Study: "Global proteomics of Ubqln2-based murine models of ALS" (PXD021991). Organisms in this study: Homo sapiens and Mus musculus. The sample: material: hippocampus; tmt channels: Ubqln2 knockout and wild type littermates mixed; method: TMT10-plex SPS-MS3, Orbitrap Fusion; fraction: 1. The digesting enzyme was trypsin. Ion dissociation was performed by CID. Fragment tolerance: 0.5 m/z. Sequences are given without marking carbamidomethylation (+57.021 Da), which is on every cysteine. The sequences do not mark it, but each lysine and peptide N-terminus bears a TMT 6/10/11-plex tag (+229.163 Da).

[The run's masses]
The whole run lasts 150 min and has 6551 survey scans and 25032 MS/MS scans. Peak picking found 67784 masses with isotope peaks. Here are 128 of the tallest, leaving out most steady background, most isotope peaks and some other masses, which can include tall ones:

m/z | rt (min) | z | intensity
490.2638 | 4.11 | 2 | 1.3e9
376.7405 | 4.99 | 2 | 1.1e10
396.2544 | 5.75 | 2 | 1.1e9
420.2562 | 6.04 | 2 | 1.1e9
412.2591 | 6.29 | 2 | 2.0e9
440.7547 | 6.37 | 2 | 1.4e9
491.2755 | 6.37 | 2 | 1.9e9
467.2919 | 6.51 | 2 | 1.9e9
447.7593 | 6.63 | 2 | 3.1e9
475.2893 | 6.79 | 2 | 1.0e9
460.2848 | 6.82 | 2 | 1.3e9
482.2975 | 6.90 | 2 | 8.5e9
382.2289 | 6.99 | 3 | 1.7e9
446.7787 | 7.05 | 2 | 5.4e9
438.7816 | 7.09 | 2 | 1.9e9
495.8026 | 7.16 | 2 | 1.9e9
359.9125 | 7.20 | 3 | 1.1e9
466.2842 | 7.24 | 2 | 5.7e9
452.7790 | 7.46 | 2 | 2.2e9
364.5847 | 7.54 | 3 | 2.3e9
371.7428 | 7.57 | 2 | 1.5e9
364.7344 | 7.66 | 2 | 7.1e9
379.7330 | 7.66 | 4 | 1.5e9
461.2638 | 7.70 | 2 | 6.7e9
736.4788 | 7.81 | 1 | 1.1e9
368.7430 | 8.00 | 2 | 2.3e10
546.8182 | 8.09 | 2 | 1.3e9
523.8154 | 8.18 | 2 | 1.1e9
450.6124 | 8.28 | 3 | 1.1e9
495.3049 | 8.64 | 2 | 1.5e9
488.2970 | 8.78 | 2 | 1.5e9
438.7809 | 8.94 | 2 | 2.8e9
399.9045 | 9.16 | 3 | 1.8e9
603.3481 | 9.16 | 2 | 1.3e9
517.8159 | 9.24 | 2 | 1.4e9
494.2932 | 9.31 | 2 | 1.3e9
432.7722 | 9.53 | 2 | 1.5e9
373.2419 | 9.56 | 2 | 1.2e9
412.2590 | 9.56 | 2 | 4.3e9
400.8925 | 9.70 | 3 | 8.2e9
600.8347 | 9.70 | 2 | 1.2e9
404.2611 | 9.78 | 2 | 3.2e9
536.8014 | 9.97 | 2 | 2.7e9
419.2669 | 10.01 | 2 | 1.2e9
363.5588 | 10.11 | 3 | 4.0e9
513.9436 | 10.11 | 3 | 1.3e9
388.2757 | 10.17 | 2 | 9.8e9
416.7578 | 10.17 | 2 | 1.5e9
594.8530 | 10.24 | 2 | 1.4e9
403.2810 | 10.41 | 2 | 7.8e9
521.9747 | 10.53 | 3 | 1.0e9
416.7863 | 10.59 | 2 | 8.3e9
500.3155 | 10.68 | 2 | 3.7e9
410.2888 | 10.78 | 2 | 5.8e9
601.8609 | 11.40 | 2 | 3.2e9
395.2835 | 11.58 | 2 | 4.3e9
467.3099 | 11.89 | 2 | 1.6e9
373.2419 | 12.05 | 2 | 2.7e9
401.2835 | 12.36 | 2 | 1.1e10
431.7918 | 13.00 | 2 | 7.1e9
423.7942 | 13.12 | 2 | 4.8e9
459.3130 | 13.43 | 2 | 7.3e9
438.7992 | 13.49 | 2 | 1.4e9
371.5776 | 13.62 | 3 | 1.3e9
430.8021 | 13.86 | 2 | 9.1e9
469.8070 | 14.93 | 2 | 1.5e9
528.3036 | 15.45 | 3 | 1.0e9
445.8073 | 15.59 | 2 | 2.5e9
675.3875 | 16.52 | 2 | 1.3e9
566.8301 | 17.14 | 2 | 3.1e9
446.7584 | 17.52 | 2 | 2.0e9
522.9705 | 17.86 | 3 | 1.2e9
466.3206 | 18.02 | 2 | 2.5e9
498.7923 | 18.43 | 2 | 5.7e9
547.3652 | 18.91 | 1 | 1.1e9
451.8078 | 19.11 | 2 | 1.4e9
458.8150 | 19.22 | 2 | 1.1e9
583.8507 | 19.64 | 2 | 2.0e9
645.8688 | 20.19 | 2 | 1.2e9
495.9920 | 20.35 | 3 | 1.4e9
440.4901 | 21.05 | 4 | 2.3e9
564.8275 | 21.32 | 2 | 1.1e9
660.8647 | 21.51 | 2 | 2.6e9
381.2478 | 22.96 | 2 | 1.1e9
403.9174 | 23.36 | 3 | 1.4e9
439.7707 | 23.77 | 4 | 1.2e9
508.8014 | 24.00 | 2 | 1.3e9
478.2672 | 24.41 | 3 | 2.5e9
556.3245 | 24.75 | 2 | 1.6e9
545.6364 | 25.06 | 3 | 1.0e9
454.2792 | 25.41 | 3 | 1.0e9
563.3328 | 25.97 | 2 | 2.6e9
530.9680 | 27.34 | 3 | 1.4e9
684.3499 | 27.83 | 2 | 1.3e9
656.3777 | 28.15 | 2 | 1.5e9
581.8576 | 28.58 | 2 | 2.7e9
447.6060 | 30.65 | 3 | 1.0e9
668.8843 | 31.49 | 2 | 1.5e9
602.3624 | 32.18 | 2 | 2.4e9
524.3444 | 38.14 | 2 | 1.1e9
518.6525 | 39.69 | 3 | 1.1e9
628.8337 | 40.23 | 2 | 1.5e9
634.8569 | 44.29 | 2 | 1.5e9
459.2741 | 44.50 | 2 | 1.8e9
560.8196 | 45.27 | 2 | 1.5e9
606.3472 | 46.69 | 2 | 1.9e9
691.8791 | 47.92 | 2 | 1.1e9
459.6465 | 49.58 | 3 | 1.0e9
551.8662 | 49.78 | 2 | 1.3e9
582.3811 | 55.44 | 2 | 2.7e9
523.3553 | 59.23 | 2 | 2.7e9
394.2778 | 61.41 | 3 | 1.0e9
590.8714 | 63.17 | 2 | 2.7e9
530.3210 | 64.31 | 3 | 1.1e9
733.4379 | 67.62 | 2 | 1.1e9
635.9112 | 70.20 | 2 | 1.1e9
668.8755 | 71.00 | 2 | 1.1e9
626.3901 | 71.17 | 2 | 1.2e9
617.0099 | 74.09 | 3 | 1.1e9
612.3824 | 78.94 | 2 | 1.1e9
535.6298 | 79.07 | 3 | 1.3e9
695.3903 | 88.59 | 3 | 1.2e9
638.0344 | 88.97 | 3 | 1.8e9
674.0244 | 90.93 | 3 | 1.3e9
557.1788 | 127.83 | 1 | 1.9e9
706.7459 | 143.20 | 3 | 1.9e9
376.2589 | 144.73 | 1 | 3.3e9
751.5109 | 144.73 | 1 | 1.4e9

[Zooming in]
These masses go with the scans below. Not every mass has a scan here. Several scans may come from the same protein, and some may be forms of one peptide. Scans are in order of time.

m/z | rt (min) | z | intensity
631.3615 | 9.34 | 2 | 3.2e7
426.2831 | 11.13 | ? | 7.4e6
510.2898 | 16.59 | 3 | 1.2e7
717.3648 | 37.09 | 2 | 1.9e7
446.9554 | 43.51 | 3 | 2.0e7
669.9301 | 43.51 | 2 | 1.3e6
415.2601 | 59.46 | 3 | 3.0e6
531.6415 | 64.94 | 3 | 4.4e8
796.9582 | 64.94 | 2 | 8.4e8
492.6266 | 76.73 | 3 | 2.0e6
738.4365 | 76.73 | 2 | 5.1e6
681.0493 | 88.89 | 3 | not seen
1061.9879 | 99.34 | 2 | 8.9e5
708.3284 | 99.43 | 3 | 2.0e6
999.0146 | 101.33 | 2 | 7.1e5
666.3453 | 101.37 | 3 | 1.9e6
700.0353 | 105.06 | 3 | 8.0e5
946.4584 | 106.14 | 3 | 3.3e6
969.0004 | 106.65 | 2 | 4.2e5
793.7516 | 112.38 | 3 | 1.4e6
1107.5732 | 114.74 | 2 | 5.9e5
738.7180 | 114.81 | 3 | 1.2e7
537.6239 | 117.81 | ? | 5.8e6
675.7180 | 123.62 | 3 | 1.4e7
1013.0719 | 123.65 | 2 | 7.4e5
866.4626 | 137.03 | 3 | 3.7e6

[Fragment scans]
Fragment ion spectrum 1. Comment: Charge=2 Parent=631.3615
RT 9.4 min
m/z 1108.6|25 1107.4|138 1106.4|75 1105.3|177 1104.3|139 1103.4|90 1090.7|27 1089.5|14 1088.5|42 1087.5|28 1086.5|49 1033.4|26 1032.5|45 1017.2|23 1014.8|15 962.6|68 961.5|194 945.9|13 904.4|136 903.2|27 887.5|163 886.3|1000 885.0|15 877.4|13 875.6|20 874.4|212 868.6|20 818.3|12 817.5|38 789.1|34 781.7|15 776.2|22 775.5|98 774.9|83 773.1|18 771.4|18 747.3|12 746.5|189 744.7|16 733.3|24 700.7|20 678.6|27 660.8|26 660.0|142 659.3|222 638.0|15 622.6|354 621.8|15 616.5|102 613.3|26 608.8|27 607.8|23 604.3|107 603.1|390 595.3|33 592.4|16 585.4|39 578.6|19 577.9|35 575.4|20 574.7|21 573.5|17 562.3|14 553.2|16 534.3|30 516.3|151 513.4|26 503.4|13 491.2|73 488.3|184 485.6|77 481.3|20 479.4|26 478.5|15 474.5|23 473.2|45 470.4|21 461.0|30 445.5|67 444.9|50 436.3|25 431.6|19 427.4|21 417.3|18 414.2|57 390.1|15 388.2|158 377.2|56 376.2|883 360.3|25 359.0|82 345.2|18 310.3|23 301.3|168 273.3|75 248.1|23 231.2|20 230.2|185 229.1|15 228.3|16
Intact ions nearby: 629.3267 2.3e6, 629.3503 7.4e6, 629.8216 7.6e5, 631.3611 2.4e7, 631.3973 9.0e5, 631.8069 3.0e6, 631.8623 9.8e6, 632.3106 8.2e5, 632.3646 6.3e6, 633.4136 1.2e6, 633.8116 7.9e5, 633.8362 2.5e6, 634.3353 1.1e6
Best hit: ASGASPADK (confident)
Source protein: OTU domain-containing protein 7A (Otud7a, Q8R554)
Fragment annotation: 376.2 y1 | 491.2 y2 | 659.3 y4 | 746.5 y5 | 817.5 y6 | 874.4 y7 | 961.5 y8 | 301.3 b1 | 388.2 b2 | 516.3 b4 | 603.1 b5 | 886.3 b8 | 585.4 b5-H2O | 273.3 a1 | 360.3 a2 | 488.3 a4 | 622.6 p-H2O++ | 377.2 y1 isotope | 747.3 y5 isotope | 875.6 y7 isotope | 887.5 b8 isotope | 962.6 y8 isotope

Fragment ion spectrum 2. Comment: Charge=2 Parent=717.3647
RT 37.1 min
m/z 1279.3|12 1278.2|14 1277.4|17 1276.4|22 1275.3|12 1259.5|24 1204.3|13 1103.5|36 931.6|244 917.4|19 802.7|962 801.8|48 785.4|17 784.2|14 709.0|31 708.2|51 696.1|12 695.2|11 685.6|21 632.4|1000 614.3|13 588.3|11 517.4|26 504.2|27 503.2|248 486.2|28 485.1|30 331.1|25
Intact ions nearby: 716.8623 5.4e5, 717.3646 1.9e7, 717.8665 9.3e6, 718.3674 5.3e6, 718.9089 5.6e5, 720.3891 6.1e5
Best hit: TWDPSDQSLR (confident)
Source protein: Protein shisa-9 (Shisa9, Q9CZN4)
Fragment annotation: 503.2 y4 | 802.7 y7 | 1103.5 y9 | 331.1 b1 | 517.4 b2 | 632.4 b3 | 931.6 b6 | 1259.5 b9 | 485.1 y4-H2O | 614.3 b3-H2O | 708.2 p-H2O++ | 504.2 y4 isotope

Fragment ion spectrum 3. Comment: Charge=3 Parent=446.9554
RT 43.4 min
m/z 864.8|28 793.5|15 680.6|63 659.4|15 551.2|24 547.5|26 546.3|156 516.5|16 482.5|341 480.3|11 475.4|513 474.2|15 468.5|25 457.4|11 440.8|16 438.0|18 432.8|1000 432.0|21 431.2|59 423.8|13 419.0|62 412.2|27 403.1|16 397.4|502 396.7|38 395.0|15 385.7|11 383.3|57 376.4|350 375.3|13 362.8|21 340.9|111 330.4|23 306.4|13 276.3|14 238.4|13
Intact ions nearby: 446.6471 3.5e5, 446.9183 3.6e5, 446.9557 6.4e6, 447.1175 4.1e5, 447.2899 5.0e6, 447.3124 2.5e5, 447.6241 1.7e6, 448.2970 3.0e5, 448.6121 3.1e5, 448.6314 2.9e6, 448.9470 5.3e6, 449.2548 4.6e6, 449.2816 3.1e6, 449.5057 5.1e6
Best hit: HLAELAVK (confident)
Source protein: Protein shisa-9 (Shisa9, Q9CZN4)
Fragment annotation: 376.4 y1 | 475.4 y2 | 546.3 y3 | 330.4 y4++ | 680.6 b4 | 340.9 b4++ | 397.4 b5++ | 864.8 b6 | 432.8 b6++ | 482.5 b7++ | 547.5 y3 isotope

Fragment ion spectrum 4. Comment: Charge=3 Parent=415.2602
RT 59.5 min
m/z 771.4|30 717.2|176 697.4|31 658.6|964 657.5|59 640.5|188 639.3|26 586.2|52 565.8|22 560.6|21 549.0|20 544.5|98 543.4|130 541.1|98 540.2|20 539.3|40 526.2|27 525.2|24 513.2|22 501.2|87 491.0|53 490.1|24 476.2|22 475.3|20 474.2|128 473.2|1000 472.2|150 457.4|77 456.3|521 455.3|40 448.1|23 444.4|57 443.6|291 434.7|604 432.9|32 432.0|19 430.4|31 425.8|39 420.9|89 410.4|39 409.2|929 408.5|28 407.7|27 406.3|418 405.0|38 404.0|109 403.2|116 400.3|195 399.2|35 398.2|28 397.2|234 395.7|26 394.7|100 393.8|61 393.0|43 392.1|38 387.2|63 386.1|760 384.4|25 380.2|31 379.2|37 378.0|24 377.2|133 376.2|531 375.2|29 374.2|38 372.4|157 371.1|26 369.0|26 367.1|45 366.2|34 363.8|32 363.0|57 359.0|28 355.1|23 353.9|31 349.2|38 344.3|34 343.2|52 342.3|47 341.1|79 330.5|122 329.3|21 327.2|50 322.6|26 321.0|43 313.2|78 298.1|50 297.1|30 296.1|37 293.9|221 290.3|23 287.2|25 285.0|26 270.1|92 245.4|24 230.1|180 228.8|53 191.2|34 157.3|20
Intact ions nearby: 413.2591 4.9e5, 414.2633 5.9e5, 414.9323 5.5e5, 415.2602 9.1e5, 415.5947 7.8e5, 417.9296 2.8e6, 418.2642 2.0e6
Best hit: ELADLPK (probable)
Source protein: High affinity cAMP-specific and IBMX-insensitive 3',5'-cyclic phosphodiesterase 8B (Pde8b, E9Q4S1) (or a close relative)
Fragment annotation: 376.2 y1 | 473.2 y2 | 293.9 y3++ | 443.6 y6++ | 472.2 b2 | 543.4 b3 | 771.4 b5 | 386.1 b5++ | 434.7 b6++ | 409.2 p-H2O+++ | 377.2 y1 isotope | 474.2 y2 isotope

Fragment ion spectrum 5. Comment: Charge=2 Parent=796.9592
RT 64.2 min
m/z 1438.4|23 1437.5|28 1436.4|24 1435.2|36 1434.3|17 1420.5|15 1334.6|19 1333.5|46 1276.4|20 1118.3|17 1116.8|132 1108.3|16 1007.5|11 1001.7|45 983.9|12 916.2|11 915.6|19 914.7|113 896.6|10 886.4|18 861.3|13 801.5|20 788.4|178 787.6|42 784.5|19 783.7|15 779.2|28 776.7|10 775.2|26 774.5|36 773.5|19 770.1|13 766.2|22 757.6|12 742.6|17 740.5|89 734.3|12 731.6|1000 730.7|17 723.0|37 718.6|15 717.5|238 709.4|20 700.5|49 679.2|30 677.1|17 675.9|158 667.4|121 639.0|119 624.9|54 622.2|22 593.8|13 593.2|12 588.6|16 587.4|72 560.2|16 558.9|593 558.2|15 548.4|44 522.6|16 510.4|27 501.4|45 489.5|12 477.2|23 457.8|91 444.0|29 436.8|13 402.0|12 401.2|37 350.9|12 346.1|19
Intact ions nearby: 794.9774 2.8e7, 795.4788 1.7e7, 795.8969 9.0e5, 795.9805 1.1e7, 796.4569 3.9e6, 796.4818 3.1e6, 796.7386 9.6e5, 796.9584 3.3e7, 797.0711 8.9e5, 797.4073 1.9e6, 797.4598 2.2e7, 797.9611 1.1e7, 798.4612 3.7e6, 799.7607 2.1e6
Best hit: KITISDCGQL (confident)
Source protein: Peptidyl-prolyl cis-trans isomerase A (Ppia, P17742)
Fragment annotation: 477.2 y4 | 679.2 y6 | 587.4 b1 | 700.5 b2 | 801.5 b3 | 914.7 b4 | 1001.7 b5 | 501.4 b5++ | 1116.8 b6 | 558.9 b6++ | 639.0 b7++ | 667.4 b8++ | 731.6 b9++ | 774.5 y7-H2O | 915.6 b4 isotope

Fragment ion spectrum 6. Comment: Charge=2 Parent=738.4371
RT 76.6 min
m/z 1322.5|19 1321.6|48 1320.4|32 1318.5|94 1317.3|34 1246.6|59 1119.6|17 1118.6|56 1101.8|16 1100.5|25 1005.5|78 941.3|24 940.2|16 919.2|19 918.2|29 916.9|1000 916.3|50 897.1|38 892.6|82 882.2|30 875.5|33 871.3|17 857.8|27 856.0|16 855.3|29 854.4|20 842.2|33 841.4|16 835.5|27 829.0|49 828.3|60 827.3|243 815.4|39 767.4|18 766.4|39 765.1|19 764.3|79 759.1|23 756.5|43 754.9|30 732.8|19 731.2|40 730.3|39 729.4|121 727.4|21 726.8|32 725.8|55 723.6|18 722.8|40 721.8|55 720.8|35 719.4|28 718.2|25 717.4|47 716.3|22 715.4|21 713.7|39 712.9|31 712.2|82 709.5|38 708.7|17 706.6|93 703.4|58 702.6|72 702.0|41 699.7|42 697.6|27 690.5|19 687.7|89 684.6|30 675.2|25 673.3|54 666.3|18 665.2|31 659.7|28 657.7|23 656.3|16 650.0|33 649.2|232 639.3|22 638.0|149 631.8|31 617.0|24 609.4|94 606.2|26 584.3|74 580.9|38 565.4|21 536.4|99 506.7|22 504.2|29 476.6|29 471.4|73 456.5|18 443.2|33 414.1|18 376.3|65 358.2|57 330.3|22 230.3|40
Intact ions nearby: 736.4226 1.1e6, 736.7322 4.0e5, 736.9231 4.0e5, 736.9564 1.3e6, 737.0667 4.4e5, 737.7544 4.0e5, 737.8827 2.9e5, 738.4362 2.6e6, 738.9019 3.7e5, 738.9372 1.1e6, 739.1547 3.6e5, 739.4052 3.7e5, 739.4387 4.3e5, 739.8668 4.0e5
Best hit: GALLQDICK (confident)
Source protein: WAS/WASL-interacting protein family member 2 (Wipf2, Q6PEV3)
Fragment annotation: 376.3 y1 | 536.4 y2 | 649.2 y3 | 764.3 y4 | 892.6 y5 | 1005.5 y6 | 1118.6 y7 | 471.4 b3 | 584.3 b4 | 712.2 b5 | 827.3 b6 | 443.2 a3 | 729.4 p-H2O++ | 828.3 b6 isotope | 1119.6 y7 isotope

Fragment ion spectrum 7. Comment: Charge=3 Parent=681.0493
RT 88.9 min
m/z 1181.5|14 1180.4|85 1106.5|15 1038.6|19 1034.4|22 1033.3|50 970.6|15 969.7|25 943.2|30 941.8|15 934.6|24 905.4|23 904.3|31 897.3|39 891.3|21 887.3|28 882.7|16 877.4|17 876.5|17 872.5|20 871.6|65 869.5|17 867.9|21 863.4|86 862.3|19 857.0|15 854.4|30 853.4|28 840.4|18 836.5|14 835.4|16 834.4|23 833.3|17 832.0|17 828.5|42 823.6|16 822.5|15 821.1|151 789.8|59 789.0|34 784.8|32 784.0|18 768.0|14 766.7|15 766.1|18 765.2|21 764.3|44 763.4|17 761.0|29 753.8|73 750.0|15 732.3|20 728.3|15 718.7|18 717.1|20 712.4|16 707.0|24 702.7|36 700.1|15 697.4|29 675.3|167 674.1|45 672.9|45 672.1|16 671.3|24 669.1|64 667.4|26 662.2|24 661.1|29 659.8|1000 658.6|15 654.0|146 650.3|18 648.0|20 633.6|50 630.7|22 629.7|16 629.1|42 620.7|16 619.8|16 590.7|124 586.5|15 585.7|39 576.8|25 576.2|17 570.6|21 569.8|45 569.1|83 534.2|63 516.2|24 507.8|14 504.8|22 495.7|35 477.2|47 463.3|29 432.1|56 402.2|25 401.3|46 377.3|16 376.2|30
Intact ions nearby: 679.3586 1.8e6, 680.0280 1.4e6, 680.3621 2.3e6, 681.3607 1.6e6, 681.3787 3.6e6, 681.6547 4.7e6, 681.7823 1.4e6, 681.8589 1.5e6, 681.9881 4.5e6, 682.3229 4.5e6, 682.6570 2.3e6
Best hit: VAVATLSHEQM[+15.9949]IDLLR (confident)
Source protein: Signal-induced proliferation-associated 1-like protein 1 (Sipa1l1, Q8C0T5)
Fragment annotation: 401.3 y3 | 516.2 y4 | 904.3 y7 | 585.7 y9++ | 671.3 b5 | 871.6 b7 | 504.8 b8++ | 569.1 b9++ | 821.1 b13++ | 853.4 b7-H2O | 675.3 p-H2O+++ | 872.5 b7 isotope

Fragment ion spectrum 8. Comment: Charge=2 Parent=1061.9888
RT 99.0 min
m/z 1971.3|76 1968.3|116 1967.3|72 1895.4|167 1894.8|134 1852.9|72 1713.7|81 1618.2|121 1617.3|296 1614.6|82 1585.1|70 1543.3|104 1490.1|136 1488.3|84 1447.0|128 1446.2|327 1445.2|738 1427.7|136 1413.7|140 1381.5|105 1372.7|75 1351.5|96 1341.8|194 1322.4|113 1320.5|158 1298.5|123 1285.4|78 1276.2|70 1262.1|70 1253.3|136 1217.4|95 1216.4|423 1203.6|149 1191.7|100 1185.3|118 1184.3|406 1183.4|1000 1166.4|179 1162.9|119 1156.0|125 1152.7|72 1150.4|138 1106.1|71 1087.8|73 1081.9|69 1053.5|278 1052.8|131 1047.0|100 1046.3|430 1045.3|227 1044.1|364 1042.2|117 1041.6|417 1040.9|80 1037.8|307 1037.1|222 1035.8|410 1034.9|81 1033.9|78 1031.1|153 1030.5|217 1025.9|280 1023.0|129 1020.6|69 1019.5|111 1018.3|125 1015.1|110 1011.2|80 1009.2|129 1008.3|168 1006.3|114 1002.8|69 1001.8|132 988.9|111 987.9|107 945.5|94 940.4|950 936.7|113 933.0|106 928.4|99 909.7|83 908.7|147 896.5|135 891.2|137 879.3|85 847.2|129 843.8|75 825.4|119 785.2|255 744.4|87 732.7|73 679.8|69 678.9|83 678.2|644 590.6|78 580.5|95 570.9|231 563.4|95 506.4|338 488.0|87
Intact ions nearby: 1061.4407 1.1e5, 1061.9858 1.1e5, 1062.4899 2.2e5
Best hit: FEGDFDFESANAQFNR (confident)
Source protein: Protein LSM14 homolog B (Lsm14b, Q8CGC4)
Fragment annotation: 1183.4 y10 | 1298.5 y11 | 1445.2 y12 | 506.4 b2 | 563.4 b3 | 678.2 b4 | 825.4 b5 | 940.4 b6 | 1216.4 b8 | 1488.3 b11 | 1018.3 y9-H2O | 1166.4 y10-NH3 | 1285.4 b9-H2O | 1052.8 p-H2O++ | 1184.3 y10 isotope | 1217.4 b8 isotope | 1446.2 y12 isotope

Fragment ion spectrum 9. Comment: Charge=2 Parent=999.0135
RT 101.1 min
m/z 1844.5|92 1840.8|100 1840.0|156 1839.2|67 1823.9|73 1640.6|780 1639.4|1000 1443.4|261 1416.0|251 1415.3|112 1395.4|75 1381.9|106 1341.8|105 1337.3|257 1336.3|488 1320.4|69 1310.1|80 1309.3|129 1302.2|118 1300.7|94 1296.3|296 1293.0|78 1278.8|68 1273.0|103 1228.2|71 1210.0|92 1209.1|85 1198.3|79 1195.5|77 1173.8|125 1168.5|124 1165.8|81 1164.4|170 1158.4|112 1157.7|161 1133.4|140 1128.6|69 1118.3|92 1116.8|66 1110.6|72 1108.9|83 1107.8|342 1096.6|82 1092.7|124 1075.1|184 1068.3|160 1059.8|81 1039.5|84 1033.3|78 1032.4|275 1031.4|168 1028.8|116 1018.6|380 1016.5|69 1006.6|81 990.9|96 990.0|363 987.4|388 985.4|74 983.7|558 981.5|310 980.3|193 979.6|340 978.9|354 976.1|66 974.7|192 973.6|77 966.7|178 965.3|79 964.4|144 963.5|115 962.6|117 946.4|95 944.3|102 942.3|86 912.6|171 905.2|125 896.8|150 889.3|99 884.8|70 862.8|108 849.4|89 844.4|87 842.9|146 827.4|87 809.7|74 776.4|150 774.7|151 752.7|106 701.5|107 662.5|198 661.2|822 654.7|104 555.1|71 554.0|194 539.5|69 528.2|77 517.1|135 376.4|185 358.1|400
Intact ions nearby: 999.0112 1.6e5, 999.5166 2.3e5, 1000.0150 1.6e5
Best hit: QPVFYDELDAASGSLR (confident)
Source protein: Pleckstrin homology domain-containing family A member 6 (Plekha6, Q7TQG1)
Fragment annotation: 661.2 y7 | 889.3 y9 | 1018.6 y10 | 1133.4 y11 | 1296.3 y12 | 1443.4 y13 | 1639.4 y15 | 358.1 b1 | 554.0 b3 | 1336.3 b9 | 990.0 p-H2O++ | 555.1 b3 isotope | 1337.3 b9 isotope | 1640.6 y15 isotope

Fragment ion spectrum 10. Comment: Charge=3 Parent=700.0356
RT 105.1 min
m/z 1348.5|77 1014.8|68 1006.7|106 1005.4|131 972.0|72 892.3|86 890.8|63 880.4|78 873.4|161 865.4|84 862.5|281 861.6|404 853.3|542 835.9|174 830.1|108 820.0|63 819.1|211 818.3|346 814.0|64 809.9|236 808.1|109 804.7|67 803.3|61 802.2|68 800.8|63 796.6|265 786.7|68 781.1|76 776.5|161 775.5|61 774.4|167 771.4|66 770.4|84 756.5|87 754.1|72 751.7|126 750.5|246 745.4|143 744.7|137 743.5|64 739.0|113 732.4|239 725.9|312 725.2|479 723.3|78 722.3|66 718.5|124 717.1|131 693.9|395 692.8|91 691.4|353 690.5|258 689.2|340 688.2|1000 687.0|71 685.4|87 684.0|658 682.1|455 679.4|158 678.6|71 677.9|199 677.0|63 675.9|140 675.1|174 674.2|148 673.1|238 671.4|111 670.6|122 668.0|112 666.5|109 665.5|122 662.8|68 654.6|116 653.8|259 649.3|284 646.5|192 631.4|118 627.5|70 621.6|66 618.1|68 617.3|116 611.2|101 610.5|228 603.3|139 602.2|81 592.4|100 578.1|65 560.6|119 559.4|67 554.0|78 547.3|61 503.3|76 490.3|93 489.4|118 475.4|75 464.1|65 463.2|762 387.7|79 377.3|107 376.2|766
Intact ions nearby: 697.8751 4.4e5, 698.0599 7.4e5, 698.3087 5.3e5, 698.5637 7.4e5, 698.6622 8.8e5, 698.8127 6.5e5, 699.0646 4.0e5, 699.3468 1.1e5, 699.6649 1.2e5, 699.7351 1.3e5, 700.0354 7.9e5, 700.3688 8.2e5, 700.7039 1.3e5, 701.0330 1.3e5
Best hit: LFLECLNNDTGESK (confident)
Source protein: Ubiquitin-protein ligase E3B (Ube3b, Q9ES34)
Fragment annotation: 376.2 y1 | 463.2 y2 | 592.4 y3 | 649.3 y4 | 750.5 y5 | 865.4 y6 | 547.3 y8++ | 684.0 y10++ | 603.3 b3 | 732.4 b4 | 560.6 b7++ | 617.3 b8++ | 725.2 b10++ | 818.3 b12++ | 861.6 b13++ | 693.9 p-H2O+++ | 377.3 y1 isotope | 464.1 y2 isotope | 751.7 y5 isotope

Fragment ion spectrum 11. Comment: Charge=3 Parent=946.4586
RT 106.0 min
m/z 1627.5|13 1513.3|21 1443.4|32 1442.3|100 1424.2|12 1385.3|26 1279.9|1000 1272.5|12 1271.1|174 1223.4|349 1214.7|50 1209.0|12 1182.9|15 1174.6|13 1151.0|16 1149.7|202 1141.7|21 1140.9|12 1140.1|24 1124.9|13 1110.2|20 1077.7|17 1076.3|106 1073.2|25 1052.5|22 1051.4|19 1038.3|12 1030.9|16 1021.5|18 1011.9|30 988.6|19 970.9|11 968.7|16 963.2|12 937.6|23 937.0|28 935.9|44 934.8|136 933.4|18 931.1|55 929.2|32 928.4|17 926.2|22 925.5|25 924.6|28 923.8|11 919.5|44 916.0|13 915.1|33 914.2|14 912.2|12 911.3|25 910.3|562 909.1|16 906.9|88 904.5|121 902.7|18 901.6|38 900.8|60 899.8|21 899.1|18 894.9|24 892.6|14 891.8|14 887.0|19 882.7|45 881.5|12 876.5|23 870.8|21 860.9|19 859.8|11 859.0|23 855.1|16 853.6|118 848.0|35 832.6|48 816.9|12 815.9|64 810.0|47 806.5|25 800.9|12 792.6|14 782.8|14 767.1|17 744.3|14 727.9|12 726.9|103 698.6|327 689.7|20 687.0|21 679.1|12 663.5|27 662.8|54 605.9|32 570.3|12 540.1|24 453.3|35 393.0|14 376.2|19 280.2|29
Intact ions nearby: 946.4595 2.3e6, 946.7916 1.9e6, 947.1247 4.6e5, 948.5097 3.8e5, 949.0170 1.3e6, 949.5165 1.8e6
Best hit: HTGPGILSM[+15.9949]ANAGPNTNGSQFFICT (confident)
Source protein: Peptidyl-prolyl cis-trans isomerase A (Ppia, P17742)
Fragment annotation: 280.2 y2 | 540.1 y4 | 1442.3 y13 | 453.3 b7++ | 605.9 b10++ | 698.6 b12++ | 726.9 b13++ | 832.6 b15++ | 1011.9 b19++ | 1076.3 b20++ | 1149.7 b21++ | 1223.4 b22++ | 1279.9 b23++ | 931.1 b17-H2O++ | 1271.1 b23-NH3++ or b23-H2O++ | 1443.4 y13 isotope

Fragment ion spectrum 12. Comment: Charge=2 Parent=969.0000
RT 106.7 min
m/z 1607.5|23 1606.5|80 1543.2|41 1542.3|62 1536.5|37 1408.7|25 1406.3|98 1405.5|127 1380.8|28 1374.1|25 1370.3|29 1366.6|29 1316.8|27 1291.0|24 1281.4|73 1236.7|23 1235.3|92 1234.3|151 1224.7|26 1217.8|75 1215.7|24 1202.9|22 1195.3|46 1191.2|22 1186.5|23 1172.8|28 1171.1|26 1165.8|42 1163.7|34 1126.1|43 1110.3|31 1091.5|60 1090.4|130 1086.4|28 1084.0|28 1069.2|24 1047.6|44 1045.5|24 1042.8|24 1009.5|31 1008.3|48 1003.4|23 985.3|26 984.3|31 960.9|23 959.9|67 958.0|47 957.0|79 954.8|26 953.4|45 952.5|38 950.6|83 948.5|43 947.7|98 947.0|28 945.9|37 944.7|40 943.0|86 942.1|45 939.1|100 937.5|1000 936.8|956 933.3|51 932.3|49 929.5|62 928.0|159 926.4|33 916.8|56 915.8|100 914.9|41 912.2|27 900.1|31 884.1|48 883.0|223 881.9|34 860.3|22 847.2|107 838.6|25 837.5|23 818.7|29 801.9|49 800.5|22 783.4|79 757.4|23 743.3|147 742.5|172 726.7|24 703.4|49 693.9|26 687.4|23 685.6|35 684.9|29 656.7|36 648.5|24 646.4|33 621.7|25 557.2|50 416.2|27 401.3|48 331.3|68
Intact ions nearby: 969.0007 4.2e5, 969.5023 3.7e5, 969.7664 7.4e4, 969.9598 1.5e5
Best hit: TPEVSTMDAM[+15.9949]LDLIR (probable)
Source protein: Excitatory amino acid transporter 3 (Slc1a1, P51906)
Fragment annotation: 401.3 y3 | 847.2 y7 | 1606.5 y14 | 557.2 b3 | 1090.4 b8 | 1536.5 b12 | 1091.5 b8 isotope | 1607.5 y14 isotope

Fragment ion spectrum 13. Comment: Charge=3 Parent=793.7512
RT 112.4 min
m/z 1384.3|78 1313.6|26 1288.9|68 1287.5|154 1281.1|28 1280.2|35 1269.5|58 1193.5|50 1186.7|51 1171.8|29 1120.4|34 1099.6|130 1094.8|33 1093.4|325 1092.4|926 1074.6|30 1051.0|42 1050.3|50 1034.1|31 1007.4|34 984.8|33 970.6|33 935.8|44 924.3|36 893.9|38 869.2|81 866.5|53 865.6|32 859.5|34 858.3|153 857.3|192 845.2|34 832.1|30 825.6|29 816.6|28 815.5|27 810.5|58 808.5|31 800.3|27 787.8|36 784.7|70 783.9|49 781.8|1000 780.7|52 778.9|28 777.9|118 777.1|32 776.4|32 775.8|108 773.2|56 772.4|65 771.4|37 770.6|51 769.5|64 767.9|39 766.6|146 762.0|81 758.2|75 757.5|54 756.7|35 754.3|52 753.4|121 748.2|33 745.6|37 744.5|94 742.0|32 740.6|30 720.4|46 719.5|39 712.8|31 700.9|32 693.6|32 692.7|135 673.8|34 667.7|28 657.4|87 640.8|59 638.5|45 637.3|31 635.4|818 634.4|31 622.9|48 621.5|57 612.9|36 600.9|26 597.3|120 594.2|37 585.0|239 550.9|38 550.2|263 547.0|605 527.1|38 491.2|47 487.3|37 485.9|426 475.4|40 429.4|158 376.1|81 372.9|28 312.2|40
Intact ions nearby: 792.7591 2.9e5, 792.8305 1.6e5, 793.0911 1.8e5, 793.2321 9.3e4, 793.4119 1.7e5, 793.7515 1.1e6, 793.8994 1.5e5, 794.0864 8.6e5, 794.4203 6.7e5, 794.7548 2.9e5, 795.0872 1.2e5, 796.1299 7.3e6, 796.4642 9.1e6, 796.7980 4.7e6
Best hit: SEVQAIIESTPELDM[+15.9949]DK (confident)
Source protein: C-Jun-amino-terminal kinase-interacting protein 4 (Spag9, Q58A65)
Fragment annotation: 376.1 y1 | 491.2 y2 | 753.4 y4 | 866.5 y5 | 1092.4 y7 | 547.0 y7++ | 1193.5 y8 | 597.3 y8++ | 640.8 y9++ | 762.0 y11++ | 744.5 b5 | 857.3 b6 | 429.4 b6++ | 485.9 b7++ | 1099.6 b8 | 550.2 b8++ | 1186.7 b9 | 1287.5 b10 | 692.7 b11++ | 585.0 b9-H2O++ | 635.4 b10-H2O++ | 745.6 b5 isotope | 754.3 y4 isotope | 1093.4 y7 isotope

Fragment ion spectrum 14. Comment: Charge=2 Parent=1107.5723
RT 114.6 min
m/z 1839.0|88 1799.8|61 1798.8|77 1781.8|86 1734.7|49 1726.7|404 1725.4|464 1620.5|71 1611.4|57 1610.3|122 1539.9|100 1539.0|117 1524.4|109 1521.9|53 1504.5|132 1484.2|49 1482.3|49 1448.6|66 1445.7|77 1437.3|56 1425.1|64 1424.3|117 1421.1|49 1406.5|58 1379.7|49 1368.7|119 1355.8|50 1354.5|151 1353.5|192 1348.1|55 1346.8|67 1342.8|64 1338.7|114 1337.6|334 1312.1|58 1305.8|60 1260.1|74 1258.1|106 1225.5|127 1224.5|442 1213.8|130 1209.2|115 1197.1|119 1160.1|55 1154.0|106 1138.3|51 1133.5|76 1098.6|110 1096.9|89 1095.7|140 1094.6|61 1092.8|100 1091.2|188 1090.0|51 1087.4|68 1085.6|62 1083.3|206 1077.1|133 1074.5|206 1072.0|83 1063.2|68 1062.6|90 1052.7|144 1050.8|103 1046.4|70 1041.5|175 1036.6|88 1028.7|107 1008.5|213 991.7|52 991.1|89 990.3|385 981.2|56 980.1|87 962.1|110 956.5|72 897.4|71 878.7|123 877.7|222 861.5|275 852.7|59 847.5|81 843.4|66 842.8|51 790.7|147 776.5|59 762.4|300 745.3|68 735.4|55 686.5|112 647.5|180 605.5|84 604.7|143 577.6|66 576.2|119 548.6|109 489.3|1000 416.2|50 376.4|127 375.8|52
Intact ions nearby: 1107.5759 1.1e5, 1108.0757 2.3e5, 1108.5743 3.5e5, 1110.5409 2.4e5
Best hit: GECVSVESFISGEDIK (confident)
Source protein: Signal-induced proliferation-associated 1-like protein 1 (Sipa1l1, Q8C0T5)
Fragment annotation: 489.3 y2 | 1353.5 y10 | 1798.8 y14 | 416.2 b2 | 576.2 b3 | 762.4 b5 | 861.5 b6 | 1337.6 b10 | 1725.4 b14 | 1839.0 b15 | 1521.9 y12-H2O | 1781.8 y14-NH3 | 843.4 b6-H2O | 1406.5 b11-H2O | 990.3 b7 or y7 | 1224.5 y9 or b9 | 1098.6 p-H2O++ | 1338.7 b10 isotope | 1354.5 y10 isotope | 1799.8 y14 isotope

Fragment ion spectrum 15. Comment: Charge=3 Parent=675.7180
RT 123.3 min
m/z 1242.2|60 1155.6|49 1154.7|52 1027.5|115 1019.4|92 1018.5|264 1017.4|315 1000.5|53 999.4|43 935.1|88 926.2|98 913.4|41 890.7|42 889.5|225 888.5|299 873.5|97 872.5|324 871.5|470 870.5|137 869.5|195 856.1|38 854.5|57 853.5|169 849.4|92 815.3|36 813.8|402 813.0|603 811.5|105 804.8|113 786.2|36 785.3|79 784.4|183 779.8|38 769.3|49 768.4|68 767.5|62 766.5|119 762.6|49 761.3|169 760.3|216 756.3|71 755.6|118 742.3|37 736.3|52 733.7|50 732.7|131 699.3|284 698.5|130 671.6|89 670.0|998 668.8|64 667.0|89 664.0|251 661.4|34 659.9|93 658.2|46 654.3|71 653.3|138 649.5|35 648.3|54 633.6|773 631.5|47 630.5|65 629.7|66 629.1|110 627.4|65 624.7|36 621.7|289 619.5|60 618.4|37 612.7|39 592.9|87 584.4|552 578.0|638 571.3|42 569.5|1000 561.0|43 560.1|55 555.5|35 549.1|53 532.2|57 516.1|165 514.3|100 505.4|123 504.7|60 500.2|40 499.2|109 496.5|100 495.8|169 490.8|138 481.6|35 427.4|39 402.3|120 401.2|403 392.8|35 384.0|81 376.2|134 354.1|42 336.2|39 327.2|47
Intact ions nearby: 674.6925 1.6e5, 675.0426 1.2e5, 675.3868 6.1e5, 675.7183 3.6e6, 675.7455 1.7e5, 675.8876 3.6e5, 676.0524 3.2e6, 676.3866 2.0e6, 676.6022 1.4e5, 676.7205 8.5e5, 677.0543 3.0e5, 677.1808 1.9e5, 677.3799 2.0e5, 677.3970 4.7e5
Relative to scan 7, this peptide measures about 15.99 Da lighter. Recurring here: that scan's b7, b8++, b9++, y3 and y4. Shifted by that mass, divided by the ion's charge: scan 7's b13++ to 813.0, y7 to 888.5, y9++ to 578.0.
Best hit: VAVATLSHEQMIDLLR (confident)
Source protein: Signal-induced proliferation-associated 1-like protein 1 (Sipa1l1, Q8C0T5)
Fragment annotation: 401.2 y3 | 516.1 y4 | 760.3 y6 | 888.5 y7 | 1017.4 y8 | 578.0 y9++ | 621.7 y10++ | 849.4 y15++ | 784.4 b6 | 871.5 b7 | 504.7 b8++ | 569.5 b9++ | 633.6 b10++ | 699.3 b11++ | 755.6 b12++ | 813.0 b13++ | 869.5 b14++ | 926.2 b15++ | 999.4 y8-H2O | 653.3 b5-H2O | 766.5 b6-H2O | 853.5 b7-H2O | 495.8 b8-H2O++ | 499.2 b3 or y4-NH3 | 402.3 y3 isotope | 654.3 b5-H2O isotope | 767.5 b6-H2O isotope | 785.3 b6 isotope | 854.5 b7-H2O isotope | 872.5 b7 isotope

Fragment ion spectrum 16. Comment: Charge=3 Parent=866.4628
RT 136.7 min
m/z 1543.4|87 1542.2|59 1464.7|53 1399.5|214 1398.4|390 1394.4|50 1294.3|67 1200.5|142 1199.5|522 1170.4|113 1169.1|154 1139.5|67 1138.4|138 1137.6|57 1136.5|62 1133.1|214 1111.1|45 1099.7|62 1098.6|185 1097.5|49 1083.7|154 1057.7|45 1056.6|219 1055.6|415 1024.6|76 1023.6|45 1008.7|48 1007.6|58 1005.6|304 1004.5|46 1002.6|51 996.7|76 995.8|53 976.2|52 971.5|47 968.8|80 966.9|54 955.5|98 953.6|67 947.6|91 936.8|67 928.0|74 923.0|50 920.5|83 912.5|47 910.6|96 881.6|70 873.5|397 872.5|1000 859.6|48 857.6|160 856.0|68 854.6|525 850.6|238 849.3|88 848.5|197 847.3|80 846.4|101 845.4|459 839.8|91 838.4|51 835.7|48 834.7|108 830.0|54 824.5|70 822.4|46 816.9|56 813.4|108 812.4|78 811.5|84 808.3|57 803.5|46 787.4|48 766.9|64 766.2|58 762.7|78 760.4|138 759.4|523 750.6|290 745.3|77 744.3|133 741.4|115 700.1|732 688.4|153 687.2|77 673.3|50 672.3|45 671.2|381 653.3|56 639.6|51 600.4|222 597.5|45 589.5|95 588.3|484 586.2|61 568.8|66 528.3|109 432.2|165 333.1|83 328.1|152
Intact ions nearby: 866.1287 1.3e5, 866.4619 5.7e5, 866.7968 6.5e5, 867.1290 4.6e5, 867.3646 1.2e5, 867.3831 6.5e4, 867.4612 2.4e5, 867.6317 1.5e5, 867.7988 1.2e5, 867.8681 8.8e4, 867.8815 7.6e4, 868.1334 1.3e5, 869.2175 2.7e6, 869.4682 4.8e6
Best hit: ELSEALPETPMDPITGVGVVASR (confident)
Source protein: Multivesicular body subunit 12B (Mvb12b, Q6KAU4)
Fragment annotation: 333.1 y3 | 432.2 y4 | 588.3 y6 | 687.2 y7 | 744.3 y8 | 845.4 y9 | 1055.6 y11 | 528.3 y11++ | 1170.4 y12 | 1398.4 y14 | 700.1 y14++ | 750.6 y15++ | 955.5 y19++ | 688.4 b4 | 759.4 b5 | 872.5 b6 | 1098.6 b8 | 1199.5 b9 | 600.4 b9++ | 1005.6 b17++ | 1083.7 b19++ | 1133.1 b20++ | 1169.1 b21++ | 811.5 b13-H2O++ | 741.4 b5-H2O or y15-H2O++ | 854.6 y17-H2O++ or b6-H2O | 745.3 y8 isotope | 760.4 b5 isotope | 846.4 y9 isotope | 873.5 b6 isotope | 1056.6 y11 isotope | 1099.7 b8 isotope | 1200.5 b9 isotope | 1399.5 y14 isotope

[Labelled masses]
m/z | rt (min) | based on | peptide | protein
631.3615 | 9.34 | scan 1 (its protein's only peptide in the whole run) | ASGASPADK | Otud7a (rests on one peptide)
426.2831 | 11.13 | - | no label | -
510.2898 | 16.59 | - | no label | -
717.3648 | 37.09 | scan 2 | TWDPSDQSLR | Shisa9
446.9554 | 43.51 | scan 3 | HLAELAVK | Shisa9
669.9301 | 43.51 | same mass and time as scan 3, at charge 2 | HLAELAVK | Shisa9
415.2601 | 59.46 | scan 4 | ELADLPK | Pde8b (or a close relative)
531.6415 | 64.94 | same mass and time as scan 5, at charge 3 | KITISDCGQL | Ppia
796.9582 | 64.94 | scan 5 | KITISDCGQL | Ppia
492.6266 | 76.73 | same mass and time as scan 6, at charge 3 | GALLQDICK | Wipf2
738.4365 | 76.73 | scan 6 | GALLQDICK | Wipf2
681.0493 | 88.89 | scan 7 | VAVATLSHEQM[+15.9949]IDLLR | Sipa1l1
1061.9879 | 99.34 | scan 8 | FEGDFDFESANAQFNR | Lsm14b
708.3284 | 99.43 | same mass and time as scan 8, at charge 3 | FEGDFDFESANAQFNR | Lsm14b
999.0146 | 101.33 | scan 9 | QPVFYDELDAASGSLR | Plekha6
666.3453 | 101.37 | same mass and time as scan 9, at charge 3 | QPVFYDELDAASGSLR | Plekha6
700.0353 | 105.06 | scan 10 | LFLECLNNDTGESK | Ube3b
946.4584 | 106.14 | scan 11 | HTGPGILSM[+15.9949]ANAGPNTNGSQFFICT | Ppia
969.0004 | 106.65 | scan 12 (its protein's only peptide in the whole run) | TPEVSTMDAM[+15.9949]LDLIR | Slc1a1 (rests on one peptide)
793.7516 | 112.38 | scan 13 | SEVQAIIESTPELDM[+15.9949]DK | Spag9
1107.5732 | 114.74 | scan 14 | GECVSVESFISGEDIK | Sipa1l1
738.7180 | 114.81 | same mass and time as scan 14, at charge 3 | GECVSVESFISGEDIK | Sipa1l1
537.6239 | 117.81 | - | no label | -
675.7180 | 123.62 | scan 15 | VAVATLSHEQMIDLLR | Sipa1l1
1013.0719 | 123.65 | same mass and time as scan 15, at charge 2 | VAVATLSHEQMIDLLR | Sipa1l1
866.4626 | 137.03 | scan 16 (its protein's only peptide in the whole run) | ELSEALPETPMDPITGVGVVASR | Mvb12b (rests on one peptide)

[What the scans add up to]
- Scans 2 and 3: 2 peptides of Protein shisa-9 (Shisa9, Q9CZN4). These scans cover residues 312-319 and 370-379 of its 424 residues.
- Scans 5 and 11: 2 peptides of Peptidyl-prolyl cis-trans isomerase A (Ppia, P17742). These scans cover residues 92-116 and 155-164 of its 164 residues.
- Scans 7, 14 and 15: 2 peptides of Signal-induced proliferation-associated 1-like protein 1 (Sipa1l1, Q8C0T5). These scans cover residues 921-936 and 1000-1015 of its 1782 residues.